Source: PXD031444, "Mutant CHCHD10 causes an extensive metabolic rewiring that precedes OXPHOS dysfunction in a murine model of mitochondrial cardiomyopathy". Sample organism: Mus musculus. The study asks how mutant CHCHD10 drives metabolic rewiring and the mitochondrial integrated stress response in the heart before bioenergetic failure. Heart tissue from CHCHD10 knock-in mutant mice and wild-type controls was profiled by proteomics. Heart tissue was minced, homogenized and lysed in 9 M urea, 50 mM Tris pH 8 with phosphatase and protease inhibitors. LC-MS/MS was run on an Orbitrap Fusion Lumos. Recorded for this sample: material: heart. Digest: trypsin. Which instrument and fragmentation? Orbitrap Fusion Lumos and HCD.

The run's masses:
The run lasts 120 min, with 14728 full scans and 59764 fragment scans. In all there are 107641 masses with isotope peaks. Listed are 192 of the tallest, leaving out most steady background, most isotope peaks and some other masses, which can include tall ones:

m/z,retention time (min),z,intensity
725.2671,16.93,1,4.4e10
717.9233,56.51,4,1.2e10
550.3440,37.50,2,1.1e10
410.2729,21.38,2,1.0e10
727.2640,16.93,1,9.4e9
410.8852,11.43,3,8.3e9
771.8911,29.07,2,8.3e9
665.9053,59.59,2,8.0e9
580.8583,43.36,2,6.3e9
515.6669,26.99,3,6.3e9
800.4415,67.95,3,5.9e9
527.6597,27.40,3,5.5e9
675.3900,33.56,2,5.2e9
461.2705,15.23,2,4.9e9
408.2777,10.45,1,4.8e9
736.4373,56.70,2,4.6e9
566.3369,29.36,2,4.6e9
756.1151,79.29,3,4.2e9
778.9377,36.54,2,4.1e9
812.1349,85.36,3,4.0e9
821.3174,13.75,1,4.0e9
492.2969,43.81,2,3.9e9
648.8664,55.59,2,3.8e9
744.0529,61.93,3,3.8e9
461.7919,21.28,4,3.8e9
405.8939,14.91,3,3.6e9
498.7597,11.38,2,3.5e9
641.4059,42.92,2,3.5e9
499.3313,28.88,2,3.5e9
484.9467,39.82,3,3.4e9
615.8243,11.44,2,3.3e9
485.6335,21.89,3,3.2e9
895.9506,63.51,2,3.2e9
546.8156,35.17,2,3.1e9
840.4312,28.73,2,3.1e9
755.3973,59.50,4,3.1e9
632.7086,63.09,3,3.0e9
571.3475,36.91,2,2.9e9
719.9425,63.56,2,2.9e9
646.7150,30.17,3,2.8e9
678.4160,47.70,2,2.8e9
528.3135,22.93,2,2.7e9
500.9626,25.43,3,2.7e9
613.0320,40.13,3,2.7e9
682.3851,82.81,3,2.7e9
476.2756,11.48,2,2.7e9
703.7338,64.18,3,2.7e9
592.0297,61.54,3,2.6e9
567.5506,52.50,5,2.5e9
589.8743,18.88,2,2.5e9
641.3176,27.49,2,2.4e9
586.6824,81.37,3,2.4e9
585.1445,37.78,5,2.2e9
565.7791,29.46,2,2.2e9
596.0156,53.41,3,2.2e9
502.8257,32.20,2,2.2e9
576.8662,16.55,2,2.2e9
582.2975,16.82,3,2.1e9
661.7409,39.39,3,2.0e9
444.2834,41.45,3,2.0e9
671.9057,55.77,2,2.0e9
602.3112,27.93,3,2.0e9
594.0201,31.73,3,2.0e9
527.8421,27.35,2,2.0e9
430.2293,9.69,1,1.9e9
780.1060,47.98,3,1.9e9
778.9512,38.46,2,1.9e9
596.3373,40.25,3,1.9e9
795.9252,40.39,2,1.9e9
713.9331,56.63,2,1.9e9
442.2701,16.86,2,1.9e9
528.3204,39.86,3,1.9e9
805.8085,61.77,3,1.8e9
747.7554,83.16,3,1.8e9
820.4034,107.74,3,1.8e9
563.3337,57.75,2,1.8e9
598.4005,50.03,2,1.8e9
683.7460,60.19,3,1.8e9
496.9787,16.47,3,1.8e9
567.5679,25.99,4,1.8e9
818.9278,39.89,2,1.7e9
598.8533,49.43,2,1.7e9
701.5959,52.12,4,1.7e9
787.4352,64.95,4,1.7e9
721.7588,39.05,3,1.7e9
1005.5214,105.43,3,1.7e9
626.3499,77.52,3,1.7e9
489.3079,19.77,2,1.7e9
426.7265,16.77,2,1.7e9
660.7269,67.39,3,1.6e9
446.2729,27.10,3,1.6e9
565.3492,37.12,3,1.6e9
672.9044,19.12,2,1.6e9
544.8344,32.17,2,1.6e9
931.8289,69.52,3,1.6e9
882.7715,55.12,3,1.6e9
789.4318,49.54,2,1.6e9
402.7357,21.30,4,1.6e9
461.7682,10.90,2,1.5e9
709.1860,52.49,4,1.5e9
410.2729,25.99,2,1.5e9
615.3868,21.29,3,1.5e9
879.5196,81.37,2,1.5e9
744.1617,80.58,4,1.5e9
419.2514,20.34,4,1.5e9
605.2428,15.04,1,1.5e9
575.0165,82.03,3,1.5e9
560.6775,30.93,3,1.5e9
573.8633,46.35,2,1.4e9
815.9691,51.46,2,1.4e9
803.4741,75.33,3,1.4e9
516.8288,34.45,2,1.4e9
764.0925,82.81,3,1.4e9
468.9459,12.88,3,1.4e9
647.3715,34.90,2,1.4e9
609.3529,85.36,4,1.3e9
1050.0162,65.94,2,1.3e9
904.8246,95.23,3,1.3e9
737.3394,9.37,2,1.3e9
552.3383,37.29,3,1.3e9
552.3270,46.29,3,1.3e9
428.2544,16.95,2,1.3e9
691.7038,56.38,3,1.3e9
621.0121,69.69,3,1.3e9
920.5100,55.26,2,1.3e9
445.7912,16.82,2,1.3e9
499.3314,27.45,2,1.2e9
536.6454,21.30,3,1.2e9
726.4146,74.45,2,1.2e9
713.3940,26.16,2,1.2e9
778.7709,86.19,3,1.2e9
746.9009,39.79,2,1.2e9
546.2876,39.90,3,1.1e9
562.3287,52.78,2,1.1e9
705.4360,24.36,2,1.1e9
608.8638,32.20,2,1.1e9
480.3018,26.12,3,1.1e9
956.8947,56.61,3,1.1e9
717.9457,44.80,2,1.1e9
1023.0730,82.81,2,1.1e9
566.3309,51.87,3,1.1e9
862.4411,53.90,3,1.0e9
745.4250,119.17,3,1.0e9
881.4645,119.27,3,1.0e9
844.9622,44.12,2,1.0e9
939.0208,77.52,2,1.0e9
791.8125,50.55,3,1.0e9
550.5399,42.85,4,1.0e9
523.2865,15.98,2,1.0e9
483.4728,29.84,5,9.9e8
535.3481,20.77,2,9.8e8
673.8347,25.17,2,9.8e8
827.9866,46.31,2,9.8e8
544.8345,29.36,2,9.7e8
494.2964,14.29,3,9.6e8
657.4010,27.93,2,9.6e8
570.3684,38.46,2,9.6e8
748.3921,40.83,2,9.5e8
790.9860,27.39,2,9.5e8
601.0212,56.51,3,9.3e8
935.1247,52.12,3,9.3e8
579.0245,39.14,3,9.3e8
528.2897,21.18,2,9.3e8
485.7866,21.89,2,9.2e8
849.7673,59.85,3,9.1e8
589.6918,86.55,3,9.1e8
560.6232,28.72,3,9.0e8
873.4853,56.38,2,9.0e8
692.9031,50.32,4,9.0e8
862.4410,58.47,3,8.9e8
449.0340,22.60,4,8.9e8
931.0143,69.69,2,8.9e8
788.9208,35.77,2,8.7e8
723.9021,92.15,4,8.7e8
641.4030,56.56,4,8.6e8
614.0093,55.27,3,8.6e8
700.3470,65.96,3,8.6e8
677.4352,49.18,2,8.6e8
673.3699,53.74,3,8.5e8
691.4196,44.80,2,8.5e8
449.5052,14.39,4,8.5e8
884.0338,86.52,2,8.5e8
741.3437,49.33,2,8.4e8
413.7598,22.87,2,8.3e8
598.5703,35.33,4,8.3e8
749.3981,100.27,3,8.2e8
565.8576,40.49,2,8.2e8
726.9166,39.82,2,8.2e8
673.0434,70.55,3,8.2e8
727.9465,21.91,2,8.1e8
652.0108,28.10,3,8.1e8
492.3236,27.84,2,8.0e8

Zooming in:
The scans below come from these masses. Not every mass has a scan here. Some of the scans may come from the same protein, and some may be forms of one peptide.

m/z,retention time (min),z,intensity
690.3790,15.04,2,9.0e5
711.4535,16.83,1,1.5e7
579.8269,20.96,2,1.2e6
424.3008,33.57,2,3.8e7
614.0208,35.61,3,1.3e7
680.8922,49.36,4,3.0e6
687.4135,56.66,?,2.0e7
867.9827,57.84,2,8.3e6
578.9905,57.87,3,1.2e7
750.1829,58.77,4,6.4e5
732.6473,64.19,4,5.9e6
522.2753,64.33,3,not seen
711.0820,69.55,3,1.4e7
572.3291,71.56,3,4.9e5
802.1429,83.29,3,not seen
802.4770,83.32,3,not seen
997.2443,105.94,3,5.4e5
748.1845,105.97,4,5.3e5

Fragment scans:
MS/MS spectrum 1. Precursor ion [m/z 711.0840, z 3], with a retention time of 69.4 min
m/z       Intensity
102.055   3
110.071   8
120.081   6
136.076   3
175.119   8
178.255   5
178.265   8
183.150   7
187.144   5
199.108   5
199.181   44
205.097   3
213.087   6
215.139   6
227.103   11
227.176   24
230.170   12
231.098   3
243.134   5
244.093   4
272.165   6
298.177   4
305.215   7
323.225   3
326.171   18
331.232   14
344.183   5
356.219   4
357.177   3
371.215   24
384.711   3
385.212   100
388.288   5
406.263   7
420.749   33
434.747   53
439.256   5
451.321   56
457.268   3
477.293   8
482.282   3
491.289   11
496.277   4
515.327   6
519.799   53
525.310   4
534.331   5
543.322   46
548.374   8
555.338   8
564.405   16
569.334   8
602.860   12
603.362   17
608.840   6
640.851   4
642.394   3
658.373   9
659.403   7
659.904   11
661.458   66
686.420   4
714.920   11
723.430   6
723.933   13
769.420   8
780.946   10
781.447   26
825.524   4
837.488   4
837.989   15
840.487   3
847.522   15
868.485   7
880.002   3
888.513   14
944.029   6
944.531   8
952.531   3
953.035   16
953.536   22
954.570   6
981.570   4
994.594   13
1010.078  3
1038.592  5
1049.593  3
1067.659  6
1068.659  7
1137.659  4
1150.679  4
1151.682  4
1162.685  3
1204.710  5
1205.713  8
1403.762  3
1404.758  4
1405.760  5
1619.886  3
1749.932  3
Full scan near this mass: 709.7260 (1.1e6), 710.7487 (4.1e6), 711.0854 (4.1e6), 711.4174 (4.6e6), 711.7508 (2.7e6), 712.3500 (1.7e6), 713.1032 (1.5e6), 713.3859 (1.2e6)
Peptide: [TMTpro]-THPEVIGVFGEPLK[TMTpro]
Assignment confidence: confident, 99%
Next best: none
Ion assignments: 451.321 -> y1; 564.405 -> y2; 661.458 -> y3; 331.232 -> y3^2; 847.522 -> y5; 994.594 -> y6; 1150.679 -> y8; 406.263 -> b1; 543.322 -> b2; 272.165 -> b2^2; 769.420 -> b4; 385.212 -> b4^2; 868.485 -> b5; 434.747 -> b5^2; 981.570 -> b6; 491.289 -> b6^2; 1038.592 -> b7; 519.799 -> b7^2; 1137.659 -> b8; 569.334 -> b8^2; 525.310 -> b2-H2O; 482.282 -> b6-H2O^2; 515.327 -> a2; 840.487 -> a5; 199.108 -> int. PE-CO; 205.097 -> int. FG; 227.103 -> int. PE; 326.171 -> int. PEV; 439.256 -> int. PEVI; 496.277 -> int. PEVIG; 102.055 -> immonium E; 110.071 -> immonium H; 120.081 -> immonium F; 305.215 -> cleaved tag; 1151.682 -> y8+i

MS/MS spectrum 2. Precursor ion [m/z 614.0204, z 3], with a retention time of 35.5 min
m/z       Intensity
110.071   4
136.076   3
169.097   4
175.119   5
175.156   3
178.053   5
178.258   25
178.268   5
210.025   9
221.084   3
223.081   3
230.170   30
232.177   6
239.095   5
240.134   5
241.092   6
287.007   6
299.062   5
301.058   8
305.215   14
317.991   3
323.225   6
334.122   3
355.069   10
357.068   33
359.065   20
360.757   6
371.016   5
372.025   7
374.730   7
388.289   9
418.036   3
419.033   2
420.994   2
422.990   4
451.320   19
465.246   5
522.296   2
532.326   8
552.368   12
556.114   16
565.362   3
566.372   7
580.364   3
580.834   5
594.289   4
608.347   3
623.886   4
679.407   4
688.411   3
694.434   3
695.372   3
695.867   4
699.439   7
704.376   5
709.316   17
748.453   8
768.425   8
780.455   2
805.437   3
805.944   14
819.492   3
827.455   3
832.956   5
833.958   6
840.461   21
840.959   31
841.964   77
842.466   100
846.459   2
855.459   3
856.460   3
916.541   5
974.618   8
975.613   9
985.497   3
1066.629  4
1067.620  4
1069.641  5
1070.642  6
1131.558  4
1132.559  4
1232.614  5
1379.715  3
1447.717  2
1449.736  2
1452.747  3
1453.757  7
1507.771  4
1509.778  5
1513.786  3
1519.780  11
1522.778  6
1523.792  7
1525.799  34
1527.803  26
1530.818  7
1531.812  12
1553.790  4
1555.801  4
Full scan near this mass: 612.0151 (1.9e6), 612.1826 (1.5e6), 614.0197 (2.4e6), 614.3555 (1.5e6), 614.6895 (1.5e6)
Peptide: [TMTpro]-C[Carbamidomethyl]EDK[TMTpro]FTK[TMTpro]
Assignment confidence: probable, 90%
Next best: none
Ion assignments: 451.320 -> y1; 552.368 -> y2; 699.439 -> y3; 566.372 -> y4^2; 623.886 -> y5^2; 688.411 -> y6^2; 465.246 -> b1; 594.289 -> b2; 709.316 -> b3; 695.372 -> b6^2; 679.407 -> y6-H2O^2; 608.347 -> parent-NH3^3; 305.215 -> cleaved tag; 695.867 -> b6^2+i

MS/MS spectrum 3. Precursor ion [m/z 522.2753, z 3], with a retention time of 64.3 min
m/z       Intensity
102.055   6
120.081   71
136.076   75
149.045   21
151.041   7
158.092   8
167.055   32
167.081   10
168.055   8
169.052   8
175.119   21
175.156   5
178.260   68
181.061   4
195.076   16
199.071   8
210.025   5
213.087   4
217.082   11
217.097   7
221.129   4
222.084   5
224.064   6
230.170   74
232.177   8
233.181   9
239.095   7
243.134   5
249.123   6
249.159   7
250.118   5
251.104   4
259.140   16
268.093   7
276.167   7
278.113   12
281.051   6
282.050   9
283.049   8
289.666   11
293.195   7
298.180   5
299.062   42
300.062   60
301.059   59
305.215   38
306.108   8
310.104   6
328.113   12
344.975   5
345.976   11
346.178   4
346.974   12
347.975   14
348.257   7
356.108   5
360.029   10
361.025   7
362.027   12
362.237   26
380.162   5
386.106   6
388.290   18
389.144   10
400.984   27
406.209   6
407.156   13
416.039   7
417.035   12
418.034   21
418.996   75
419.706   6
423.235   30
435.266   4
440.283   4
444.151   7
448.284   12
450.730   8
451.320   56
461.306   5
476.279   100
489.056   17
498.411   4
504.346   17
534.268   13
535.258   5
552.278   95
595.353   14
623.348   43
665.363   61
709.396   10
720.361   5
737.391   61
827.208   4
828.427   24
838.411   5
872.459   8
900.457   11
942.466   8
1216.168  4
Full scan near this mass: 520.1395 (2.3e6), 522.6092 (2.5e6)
Peptide: [TMTpro]-GNFNYIEFTR
Assignment confidence: confident, 99%
Next best: none
Ion assignments: 175.119 -> y1; 276.167 -> y2; 423.235 -> y3; 552.278 -> y4; 665.363 -> y5; 828.427 -> y6; 942.466 -> y7; 362.237 -> b1; 476.279 -> b2; 623.348 -> b3; 737.391 -> b4; 900.457 -> b5; 158.092 -> y1-NH3; 259.140 -> y2-NH3; 406.209 -> y3-NH3; 534.268 -> y4-H2O; 720.361 -> b4-NH3; 448.284 -> a2; 595.353 -> a3; 709.396 -> a4; 872.459 -> a5; 102.055 -> immonium E; 120.081 -> immonium F; 136.076 -> immonium Y; 305.215 -> cleaved tag

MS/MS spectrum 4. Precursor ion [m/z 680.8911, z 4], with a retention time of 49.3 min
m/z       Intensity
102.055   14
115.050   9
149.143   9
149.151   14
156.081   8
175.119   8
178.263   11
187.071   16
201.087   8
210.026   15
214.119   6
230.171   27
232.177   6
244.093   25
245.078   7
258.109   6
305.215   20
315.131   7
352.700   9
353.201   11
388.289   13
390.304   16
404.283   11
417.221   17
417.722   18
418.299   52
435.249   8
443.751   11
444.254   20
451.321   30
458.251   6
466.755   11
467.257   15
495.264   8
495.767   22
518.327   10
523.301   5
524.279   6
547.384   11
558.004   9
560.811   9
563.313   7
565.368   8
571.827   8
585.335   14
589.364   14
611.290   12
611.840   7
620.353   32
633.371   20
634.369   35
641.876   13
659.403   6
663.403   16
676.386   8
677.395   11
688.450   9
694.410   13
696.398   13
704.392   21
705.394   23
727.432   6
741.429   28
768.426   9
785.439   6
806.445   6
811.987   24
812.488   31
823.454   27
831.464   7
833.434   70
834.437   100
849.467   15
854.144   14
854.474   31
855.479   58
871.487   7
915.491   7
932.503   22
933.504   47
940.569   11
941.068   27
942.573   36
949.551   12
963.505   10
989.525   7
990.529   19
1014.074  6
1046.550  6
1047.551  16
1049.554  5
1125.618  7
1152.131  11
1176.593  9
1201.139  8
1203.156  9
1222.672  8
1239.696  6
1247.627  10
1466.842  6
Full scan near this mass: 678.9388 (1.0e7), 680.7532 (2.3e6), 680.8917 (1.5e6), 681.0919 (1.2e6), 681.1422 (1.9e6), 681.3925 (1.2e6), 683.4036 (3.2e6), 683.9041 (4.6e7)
Peptide: [TMTpro]-LFEEPEK[TMTpro]PPPTGRPPAPPR
Assignment confidence: confident, 99%
Next best: none
Ion assignments: 175.119 -> y1; 634.369 -> y6; 523.301 -> y10^2; 571.827 -> y11^2; 1239.696 -> y12; 620.353 -> y12^2; 558.004 -> y13^3; 949.551 -> y15^2; 633.371 -> y15^3; 1014.074 -> y16^2; 676.386 -> y16^3; 1152.131 -> y18^2; 768.426 -> y18^3; 418.299 -> b1; 565.368 -> b2; 694.410 -> b3; 823.454 -> b4; 1049.554 -> b6; 741.429 -> b7^2; 696.398 -> b13^3; 1125.618 -> y11-NH3; 563.313 -> y11-NH3^2; 1222.672 -> y12-NH3; 611.840 -> y12-NH3^2; 390.304 -> a1; 659.403 -> int. PEK[TMTpro]; 102.055 -> immonium E; 305.215 -> cleaved tag

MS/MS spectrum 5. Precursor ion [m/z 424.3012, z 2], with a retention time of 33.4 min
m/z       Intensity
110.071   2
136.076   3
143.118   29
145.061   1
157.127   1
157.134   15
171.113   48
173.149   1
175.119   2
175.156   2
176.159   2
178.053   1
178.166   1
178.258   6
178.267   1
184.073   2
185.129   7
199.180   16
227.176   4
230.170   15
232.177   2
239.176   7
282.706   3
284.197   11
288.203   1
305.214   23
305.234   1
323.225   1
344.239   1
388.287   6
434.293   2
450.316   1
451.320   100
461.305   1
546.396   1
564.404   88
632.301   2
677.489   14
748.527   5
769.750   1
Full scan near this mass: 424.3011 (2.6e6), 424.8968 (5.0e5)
Peptide: no confident match

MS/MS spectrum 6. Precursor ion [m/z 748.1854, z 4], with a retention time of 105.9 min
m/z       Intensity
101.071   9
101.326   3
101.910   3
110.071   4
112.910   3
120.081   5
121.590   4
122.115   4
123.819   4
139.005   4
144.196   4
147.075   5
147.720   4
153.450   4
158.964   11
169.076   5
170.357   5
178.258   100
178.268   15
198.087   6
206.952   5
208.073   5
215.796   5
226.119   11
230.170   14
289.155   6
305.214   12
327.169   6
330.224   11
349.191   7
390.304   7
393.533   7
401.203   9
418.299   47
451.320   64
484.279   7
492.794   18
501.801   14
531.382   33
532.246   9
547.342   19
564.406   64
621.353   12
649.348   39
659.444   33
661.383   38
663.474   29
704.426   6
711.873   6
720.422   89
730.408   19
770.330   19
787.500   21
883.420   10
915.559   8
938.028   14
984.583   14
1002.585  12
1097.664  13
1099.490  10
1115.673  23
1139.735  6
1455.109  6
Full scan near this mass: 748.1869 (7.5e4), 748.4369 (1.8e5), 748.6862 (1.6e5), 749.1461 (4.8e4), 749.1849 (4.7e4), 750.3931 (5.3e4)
Peptide: [TMTpro]-LLQQQSLPQTGEQELESLVLK[TMTpro]
Assignment confidence: confident, 99%
Next best: none
Ion assignments: 451.320 -> y1; 564.406 -> y2; 663.474 -> y3; 938.028 -> y14^2; 418.299 -> b1; 531.382 -> b2; 659.444 -> b3; 787.500 -> b4; 915.559 -> b5; 1002.585 -> b6; 1115.673 -> b7; 984.583 -> b6-H2O; 1097.664 -> b7-H2O; 390.304 -> a1; 327.169 -> int. PQT; 101.071 -> immonium Q; 305.214 -> cleaved tag

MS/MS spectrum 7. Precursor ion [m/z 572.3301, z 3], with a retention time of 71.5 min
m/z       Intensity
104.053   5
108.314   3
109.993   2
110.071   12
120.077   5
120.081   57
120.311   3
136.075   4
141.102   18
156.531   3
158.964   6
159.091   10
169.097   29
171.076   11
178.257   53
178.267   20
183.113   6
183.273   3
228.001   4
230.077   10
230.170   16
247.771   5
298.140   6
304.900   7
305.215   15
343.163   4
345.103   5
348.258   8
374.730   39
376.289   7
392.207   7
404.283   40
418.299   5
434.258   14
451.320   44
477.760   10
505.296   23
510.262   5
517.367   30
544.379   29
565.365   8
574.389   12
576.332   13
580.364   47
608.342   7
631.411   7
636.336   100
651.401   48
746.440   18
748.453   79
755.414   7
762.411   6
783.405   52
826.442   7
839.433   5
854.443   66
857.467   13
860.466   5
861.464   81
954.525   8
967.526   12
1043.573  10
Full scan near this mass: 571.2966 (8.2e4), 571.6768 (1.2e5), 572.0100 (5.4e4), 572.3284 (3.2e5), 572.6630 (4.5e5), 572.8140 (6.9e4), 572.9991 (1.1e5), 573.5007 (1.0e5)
Peptide: [TMTpro]-EAMFALPAEK[TMTpro]
Assignment confidence: confident, 99%
Next best: none
Ion assignments: 451.320 -> y1; 580.364 -> y2; 651.401 -> y3; 748.453 -> y4; 374.730 -> y4^2; 434.258 -> b1; 505.296 -> b2; 636.336 -> b3; 783.405 -> b4; 854.443 -> b5; 967.526 -> b6; 608.342 -> a3; 755.414 -> a4; 826.442 -> a5; 141.102 -> int. PA-CO; 169.097 -> int. PA; 298.140 -> int. PAE; 104.053 -> immonium M; 120.081 -> immonium F; 305.215 -> cleaved tag

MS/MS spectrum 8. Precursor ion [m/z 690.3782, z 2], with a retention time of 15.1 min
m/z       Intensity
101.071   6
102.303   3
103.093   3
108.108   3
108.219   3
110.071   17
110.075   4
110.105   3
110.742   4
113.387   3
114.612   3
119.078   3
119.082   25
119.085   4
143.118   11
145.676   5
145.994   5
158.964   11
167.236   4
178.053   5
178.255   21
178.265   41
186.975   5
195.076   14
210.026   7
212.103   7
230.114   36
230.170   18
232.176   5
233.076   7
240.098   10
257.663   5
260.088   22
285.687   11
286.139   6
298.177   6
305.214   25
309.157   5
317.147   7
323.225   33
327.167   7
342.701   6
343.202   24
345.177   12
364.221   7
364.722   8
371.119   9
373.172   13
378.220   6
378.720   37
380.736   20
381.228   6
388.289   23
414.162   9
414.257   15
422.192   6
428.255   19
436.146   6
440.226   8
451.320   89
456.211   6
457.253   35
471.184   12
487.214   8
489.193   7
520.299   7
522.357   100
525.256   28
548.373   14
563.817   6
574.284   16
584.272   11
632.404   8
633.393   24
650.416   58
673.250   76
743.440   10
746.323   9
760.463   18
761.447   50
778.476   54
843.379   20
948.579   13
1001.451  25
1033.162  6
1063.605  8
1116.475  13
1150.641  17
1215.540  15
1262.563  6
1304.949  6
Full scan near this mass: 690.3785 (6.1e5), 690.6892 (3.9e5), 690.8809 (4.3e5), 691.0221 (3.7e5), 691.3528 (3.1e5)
Peptide: TQSDGIQQAK[TMTpro]
Assignment confidence: confident, 99%
Next best: none
Ion assignments: 451.320 -> y1; 522.357 -> y2; 650.416 -> y3; 778.476 -> y4; 948.579 -> y6; 1063.605 -> y7; 1150.641 -> y8; 230.114 -> b2; 317.147 -> b3; 489.193 -> b5; 632.404 -> y3-H2O; 633.393 -> y3-NH3; 760.463 -> y4-H2O; 761.447 -> y4-NH3; 212.103 -> b2-H2O; 414.162 -> b4-H2O; 471.184 -> b5-H2O; 584.272 -> b6-H2O; 260.088 -> int. SDG; 286.139 -> int. DGI; 373.172 -> int. SDGI; 101.071 -> immonium Q; 305.214 -> cleaved tag

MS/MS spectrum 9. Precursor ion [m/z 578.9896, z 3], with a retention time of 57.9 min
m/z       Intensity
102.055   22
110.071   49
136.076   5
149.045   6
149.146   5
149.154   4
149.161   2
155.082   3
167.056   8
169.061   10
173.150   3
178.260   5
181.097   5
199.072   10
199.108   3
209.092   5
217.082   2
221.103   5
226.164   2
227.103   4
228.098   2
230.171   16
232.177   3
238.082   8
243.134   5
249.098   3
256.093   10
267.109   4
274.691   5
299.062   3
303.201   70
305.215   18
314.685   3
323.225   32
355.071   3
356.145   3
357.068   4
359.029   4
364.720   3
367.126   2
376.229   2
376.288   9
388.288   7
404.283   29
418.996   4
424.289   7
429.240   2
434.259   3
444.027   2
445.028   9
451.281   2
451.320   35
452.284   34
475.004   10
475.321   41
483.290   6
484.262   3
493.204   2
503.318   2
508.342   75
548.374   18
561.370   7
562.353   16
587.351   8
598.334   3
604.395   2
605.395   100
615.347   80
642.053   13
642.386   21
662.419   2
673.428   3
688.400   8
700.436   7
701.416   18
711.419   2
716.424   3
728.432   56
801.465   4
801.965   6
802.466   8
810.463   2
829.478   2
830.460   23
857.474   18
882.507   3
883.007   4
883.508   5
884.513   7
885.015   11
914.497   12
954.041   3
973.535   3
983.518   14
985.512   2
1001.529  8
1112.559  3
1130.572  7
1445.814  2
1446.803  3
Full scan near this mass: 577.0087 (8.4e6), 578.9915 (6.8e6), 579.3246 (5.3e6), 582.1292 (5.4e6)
Peptide: [TMTpro]-FYIEGSEPGK[TMTpro]
Assignment confidence: confident, 99%
Next best: none
Ion assignments: 451.320 -> y1; 226.164 -> y1^2; 508.342 -> y2; 605.395 -> y3; 303.201 -> y3^2; 452.284 -> b1; 615.347 -> b2; 728.432 -> b3; 857.474 -> b4; 914.497 -> b5; 1001.529 -> b6; 1130.572 -> b7; 716.424 -> y4-H2O; 983.518 -> b6-H2O; 1112.559 -> b7-H2O; 424.289 -> a1; 587.351 -> a2; 700.436 -> a3; 829.478 -> a4; 973.535 -> a6; 155.082 -> int. PG; 199.072 -> int. SE-H2O; 199.108 -> int. EP-CO; 209.092 -> int. EP-H2O; 217.082 -> int. SE; 227.103 -> int. EP; 243.134 -> int. IE; 102.055 -> immonium E; 136.076 -> immonium Y; 305.215 -> cleaved tag

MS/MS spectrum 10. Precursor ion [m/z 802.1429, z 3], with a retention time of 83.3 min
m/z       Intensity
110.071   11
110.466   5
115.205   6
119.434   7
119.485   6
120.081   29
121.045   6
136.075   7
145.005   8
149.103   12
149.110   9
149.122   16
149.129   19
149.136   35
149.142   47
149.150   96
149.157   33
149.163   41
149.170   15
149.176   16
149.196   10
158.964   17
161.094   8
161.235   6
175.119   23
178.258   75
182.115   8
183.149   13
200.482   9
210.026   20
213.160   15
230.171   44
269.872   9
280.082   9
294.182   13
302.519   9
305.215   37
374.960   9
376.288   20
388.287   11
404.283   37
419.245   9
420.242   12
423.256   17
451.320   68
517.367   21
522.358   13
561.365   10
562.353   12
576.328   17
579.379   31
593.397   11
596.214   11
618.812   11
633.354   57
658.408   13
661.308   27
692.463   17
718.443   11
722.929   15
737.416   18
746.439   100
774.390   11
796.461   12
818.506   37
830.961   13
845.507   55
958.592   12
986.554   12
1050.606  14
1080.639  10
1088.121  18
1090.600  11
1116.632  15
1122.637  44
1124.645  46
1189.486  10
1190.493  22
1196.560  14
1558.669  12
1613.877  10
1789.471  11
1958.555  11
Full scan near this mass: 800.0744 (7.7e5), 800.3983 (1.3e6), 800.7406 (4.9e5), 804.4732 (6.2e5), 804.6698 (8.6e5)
Peptide: [TMTpro]-VLNLSEELRDIPQAAK[TMTpro]
Assignment confidence: confident, 99%
Next best: none
Ion assignments: 451.320 -> y1; 522.358 -> y2; 593.397 -> y3; 818.506 -> y5; 658.408 -> y9^2; 722.929 -> y10^2; 830.961 -> y12^2; 404.283 -> b1; 517.367 -> b2; 737.416 -> b10^2; 376.288 -> a1; 796.461 -> parent-NH3^3; 305.215 -> cleaved tag

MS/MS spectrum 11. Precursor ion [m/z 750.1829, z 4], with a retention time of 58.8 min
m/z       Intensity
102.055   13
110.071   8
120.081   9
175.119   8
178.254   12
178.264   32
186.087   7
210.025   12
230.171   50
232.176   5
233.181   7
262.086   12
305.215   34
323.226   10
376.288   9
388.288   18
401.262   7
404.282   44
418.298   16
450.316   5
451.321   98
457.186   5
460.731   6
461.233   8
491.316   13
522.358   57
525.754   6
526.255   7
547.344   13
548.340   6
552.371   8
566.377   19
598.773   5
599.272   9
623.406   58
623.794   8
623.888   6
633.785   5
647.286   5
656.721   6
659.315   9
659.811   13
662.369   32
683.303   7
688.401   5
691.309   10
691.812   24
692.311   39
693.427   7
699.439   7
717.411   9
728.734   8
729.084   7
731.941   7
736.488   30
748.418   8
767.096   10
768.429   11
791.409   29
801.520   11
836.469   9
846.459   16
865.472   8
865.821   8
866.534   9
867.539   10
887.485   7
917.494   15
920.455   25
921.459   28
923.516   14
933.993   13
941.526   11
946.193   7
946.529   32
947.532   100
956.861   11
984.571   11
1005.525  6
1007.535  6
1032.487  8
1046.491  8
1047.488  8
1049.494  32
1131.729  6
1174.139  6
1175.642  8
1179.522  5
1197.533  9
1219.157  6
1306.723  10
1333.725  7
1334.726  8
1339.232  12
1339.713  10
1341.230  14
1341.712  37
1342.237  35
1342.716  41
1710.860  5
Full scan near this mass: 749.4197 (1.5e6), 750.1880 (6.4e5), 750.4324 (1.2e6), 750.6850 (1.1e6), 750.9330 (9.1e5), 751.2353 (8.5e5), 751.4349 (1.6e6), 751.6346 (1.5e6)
Relative to scan 2, this peptide measures about 1157.66 Da heavier. Recurring here: that scan's y1, y2, y3, y4^2, y5^2 and y6^2.
Peptide: [TMTpro]-VSPEEAIK[TMTpro]C[Carbamidomethyl]EDK[TMTpro]FTK[TMTpro]
Assignment confidence: confident, 99%
Next best: none
Ion assignments: 451.321 -> y1; 552.371 -> y2; 699.439 -> y3; 1131.729 -> y4; 566.377 -> y4^2; 623.888 -> y5^2; 688.401 -> y6^2; 768.429 -> y7^2; 984.571 -> y8^2; 656.721 -> y8^3; 836.469 -> y13^3; 865.472 -> y14^3; 404.282 -> b1; 491.316 -> b2; 717.411 -> b4; 846.459 -> b5; 917.494 -> b6; 731.941 -> b8^2; 933.993 -> b11^2; 767.096 -> b12^3; 376.288 -> a1; 102.055 -> immonium E; 120.081 -> immonium F; 305.215 -> cleaved tag
Probably mixed in: [TMTpro]-LEDEEEM[Oxidation]NAELTAK[TMTpro]/3 at m/z 749.38, with 522.358 -> y2; 547.344 -> b2; 623.406 -> y3; 662.369 -> b3; 736.488 -> y4; 791.409 -> b4; 920.455 -> b5; 1049.494 -> b6

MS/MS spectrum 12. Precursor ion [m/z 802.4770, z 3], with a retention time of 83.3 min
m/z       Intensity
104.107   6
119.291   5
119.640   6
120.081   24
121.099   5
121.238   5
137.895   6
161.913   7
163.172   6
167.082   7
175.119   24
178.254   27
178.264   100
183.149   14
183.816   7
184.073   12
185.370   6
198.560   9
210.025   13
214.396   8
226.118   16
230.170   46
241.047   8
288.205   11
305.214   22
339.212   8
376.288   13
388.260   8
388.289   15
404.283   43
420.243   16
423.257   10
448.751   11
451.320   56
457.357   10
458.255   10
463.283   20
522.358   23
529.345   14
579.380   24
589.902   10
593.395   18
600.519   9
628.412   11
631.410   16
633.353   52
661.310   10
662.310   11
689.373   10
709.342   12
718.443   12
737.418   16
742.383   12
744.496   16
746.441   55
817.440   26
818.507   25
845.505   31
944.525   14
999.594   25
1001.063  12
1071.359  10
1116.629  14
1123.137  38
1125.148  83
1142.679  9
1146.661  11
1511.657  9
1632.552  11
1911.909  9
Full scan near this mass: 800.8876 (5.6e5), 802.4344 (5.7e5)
Peptide: [TMTpro]-VLNLSEELRDIPQAAK[TMTpro] selected as M+1
Assignment confidence: confident, 99%
Next best: none
Ion assignments: 451.320 -> y1; 522.358 -> y2; 593.395 -> y3; 818.507 -> y5; 944.525 -> y14^2; 1001.063 -> y15^2; 404.283 -> b1; 631.410 -> b3; 744.496 -> b4; 737.418 -> b10^2; 376.288 -> a1; 305.214 -> cleaved tag

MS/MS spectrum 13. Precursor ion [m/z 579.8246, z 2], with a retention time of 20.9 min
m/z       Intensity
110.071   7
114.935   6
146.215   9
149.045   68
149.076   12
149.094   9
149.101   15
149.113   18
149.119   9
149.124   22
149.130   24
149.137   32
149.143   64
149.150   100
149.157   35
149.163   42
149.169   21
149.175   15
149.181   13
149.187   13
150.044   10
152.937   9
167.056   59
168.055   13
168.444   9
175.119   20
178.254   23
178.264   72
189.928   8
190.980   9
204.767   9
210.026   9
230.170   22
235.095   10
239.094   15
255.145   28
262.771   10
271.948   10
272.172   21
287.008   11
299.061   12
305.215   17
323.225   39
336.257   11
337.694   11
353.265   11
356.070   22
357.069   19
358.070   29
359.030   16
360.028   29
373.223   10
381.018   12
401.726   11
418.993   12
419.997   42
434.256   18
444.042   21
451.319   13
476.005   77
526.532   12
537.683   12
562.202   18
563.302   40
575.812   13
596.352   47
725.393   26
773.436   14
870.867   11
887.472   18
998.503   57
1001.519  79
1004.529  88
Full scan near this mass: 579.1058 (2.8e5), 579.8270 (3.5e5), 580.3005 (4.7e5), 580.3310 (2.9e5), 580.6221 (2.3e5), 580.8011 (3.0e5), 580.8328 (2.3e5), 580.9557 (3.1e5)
Peptide: [TMTpro]-EEPLNPR
Assignment confidence: probable, 90%
Next best: none
Ion assignments: 175.119 -> y1; 272.172 -> y2; 596.352 -> y5; 725.393 -> y6; 434.256 -> b1; 563.302 -> b2; 773.436 -> b4; 887.472 -> b5; 255.145 -> y2-NH3; 305.215 -> cleaved tag

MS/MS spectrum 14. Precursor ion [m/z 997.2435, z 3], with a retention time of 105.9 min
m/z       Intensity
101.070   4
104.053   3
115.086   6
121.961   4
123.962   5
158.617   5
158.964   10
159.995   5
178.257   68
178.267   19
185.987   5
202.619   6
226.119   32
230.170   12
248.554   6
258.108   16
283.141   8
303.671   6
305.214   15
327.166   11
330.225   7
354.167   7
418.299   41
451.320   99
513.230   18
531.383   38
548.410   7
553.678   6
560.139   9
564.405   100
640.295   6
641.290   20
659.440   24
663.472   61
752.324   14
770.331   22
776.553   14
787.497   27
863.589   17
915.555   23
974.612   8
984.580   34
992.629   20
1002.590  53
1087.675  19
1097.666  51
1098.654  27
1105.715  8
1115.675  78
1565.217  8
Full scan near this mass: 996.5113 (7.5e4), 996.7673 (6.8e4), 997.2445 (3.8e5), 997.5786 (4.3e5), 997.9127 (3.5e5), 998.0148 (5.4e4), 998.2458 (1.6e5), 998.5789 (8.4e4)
Same neutral mass as scan 6, at another charge and at about the same time. Recurring here: scan 6's b3, b4, b5, b6, b7, y1, y2 and y3.
Peptide: [TMTpro]-LLQQQSLPQTGEQELESLVLK[TMTpro]
Assignment confidence: confident, 99%
Next best: none
Ion assignments: 451.320 -> y1; 564.405 -> y2; 663.472 -> y3; 776.553 -> y4; 863.589 -> y5; 992.629 -> y6; 1105.715 -> y7; 418.299 -> b1; 531.383 -> b2; 659.440 -> b3; 787.497 -> b4; 915.555 -> b5; 1002.590 -> b6; 1115.675 -> b7; 974.612 -> y6-H2O; 984.580 -> b6-H2O; 1097.666 -> b7-H2O; 1098.654 -> b7-NH3; 1087.675 -> a7; 226.119 -> int. PQ; 258.108 -> int. EQ; 327.166 -> int. PQT; 513.230 -> int. PQTGE; 641.290 -> int. PQTGEQ; 101.070 -> immonium Q; 305.214 -> cleaved tag

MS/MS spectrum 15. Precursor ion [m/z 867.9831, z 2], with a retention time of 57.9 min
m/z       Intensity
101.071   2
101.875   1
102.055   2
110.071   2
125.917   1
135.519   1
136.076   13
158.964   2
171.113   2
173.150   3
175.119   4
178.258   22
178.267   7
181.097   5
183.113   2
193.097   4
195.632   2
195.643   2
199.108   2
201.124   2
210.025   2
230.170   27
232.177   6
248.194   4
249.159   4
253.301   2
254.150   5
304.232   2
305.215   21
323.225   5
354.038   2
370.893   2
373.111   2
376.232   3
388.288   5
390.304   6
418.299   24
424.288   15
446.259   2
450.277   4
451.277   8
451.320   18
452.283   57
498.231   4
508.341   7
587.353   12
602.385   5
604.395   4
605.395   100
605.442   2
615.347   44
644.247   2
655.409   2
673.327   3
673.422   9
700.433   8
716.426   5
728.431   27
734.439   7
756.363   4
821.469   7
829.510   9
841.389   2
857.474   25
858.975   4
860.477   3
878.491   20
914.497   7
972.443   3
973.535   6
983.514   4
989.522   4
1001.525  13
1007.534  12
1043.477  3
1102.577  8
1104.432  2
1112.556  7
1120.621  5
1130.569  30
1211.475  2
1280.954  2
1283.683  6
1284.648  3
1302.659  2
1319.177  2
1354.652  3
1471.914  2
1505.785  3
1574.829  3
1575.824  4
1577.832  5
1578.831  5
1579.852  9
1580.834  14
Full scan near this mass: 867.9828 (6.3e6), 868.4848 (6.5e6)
Same neutral mass as scan 9, in a different charge state and at about the same time. The peaks in common include that scan's b3, b4, b5, b6, b7, y1, y2 and y3.
Peptide: [TMTpro]-FYIEGSEPGK[TMTpro]
Assignment confidence: confident, 99%
Next best: none
Ion assignments: 451.320 -> y1; 508.341 -> y2; 605.395 -> y3; 734.439 -> y4; 821.469 -> y5; 878.491 -> y6; 1007.534 -> y7; 1120.621 -> y8; 1283.683 -> y9; 452.283 -> b1; 615.347 -> b2; 728.431 -> b3; 857.474 -> b4; 914.497 -> b5; 1001.525 -> b6; 1130.569 -> b7; 1284.648 -> b9; 716.426 -> y4-H2O; 860.477 -> y6-H2O; 989.522 -> y7-H2O; 983.514 -> b6-H2O; 1112.556 -> b7-H2O; 424.288 -> a1; 587.353 -> a2; 700.433 -> a3; 973.535 -> a6; 1102.577 -> a7; 858.975 -> parent-H2O^2; 102.055 -> immonium E; 136.076 -> immonium Y; 305.215 -> cleaved tag

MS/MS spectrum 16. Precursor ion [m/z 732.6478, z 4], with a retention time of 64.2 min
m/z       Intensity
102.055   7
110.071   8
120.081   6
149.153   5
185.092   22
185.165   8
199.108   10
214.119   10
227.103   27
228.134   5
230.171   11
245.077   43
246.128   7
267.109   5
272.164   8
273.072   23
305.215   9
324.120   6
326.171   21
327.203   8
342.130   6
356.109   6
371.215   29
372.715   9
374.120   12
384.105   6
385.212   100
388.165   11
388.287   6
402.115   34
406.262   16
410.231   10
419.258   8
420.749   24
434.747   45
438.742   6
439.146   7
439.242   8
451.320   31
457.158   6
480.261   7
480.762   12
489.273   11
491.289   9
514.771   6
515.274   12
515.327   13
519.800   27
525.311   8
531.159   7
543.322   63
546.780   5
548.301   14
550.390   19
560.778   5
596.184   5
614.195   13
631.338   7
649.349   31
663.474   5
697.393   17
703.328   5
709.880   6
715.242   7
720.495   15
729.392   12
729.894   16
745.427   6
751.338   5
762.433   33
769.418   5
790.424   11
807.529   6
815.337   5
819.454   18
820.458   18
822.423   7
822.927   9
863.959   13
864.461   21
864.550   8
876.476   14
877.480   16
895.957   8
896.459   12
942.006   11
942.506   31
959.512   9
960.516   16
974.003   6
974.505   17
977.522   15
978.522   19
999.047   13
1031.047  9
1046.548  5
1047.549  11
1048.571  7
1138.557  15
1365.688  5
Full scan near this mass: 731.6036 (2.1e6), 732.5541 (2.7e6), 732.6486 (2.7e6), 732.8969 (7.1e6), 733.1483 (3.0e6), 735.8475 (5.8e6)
Compared with scan 1, this peptide measures about 796.33 Da heavier. The peaks in common include scan 1's b1, b2, b2^2, b4, b4^2, b5^2, b6^2 and b7^2. Shifted by that mass, divided by the ion's charge: scan 1's y3^2 to 729.392 (y10^2 here).
Peptide: [TMTpro]-THPEVIGVFGEPLK[TMTpro]GYGEM[Oxidation]SR
Assignment confidence: confident, 99%
Next best: none
Ion assignments: 815.337 -> y7; 729.392 -> y10^2; 822.423 -> y12^2; 895.957 -> y13^2; 974.003 -> y15^2; 406.262 -> b1; 543.322 -> b2; 272.164 -> b2^2; 769.418 -> b4; 385.212 -> b4^2; 434.747 -> b5^2; 491.289 -> b6^2; 519.800 -> b7^2; 751.338 -> y7-CH4SO; 697.393 -> y10-CH4SO^2; 790.424 -> y12-CH4SO^2; 863.959 -> y13-CH4SO^2; 942.006 -> y15-CH4SO^2; 525.311 -> b2-H2O; 515.327 -> a2; 326.171 -> int. PEV; 102.055 -> immonium E; 110.071 -> immonium H; 120.081 -> immonium F; 305.215 -> cleaved tag; 729.894 -> y10^2+i; 822.927 -> y12^2+i; 864.461 -> y13-CH4SO^2+i; 896.459 -> y13^2+i

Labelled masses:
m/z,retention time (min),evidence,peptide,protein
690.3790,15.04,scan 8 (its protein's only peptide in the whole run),TQSDGIQQAK[TMTpro],Crbn (rests on one peptide)
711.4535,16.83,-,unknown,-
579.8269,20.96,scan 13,[TMTpro]-EEPLNPR,Inppl1
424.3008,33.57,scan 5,unknown,-
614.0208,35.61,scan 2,[TMTpro]-C[Carbamidomethyl]EDK[TMTpro]FTK[TMTpro],Eif2s1 (or a close relative)
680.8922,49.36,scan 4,[TMTpro]-LFEEPEK[TMTpro]PPPTGRPPAPPR,Inppl1
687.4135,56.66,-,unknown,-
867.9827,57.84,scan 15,[TMTpro]-FYIEGSEPGK[TMTpro],Timm21
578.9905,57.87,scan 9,[TMTpro]-FYIEGSEPGK[TMTpro],Timm21
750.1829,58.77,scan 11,[TMTpro]-VSPEEAIK[TMTpro]C[Carbamidomethyl]EDK[TMTpro]FTK[TMTpro],Eif2s1
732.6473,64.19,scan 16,[TMTpro]-THPEVIGVFGEPLK[TMTpro]GYGEM[Oxidation]SR,Timm21
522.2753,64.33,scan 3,[TMTpro]-GNFNYIEFTR,Myl12b
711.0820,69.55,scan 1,[TMTpro]-THPEVIGVFGEPLK[TMTpro],Timm21
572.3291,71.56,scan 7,[TMTpro]-EAMFALPAEK[TMTpro],Daam1
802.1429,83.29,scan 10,[TMTpro]-VLNLSEELRDIPQAAK[TMTpro],Daam1
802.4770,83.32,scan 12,[TMTpro]-VLNLSEELRDIPQAAK[TMTpro] selected as M+1,Daam1
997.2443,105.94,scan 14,[TMTpro]-LLQQQSLPQTGEQELESLVLK[TMTpro],Inppl1
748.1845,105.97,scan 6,[TMTpro]-LLQQQSLPQTGEQELESLVLK[TMTpro],Inppl1

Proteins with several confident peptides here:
- Scans 1, 9, 15 and 16: 3 peptides of Mitochondrial import inner membrane translocase subunit Tim21 (Timm21, Q8CCM6). These scans cover residues 149-169 and 193-202 of its 244 residues.
- Scans 2 and 11: 2 peptides of Eukaryotic translation initiation factor 2 subunit 1 (Eif2s1, Q6ZWX6). These scans cover residues 90-104 of its 315 residues. 1 of the peptides could also come from a close relative.
- Scans 4, 6, 13 and 14: 3 peptides of Phosphatidylinositol 3,4,5-trisphosphate 5-phosphatase 2 (Inppl1, Q6P549). These scans cover residues 247-267, 932-950 and 955-961 of its 1257 residues.
- Scans 7, 10 and 12: 2 peptides of Disheveled-associated activator of morphogenesis 1 (Daam1, Q8BPM0). These scans cover residues 72-81 and 870-885 of its 1077 residues.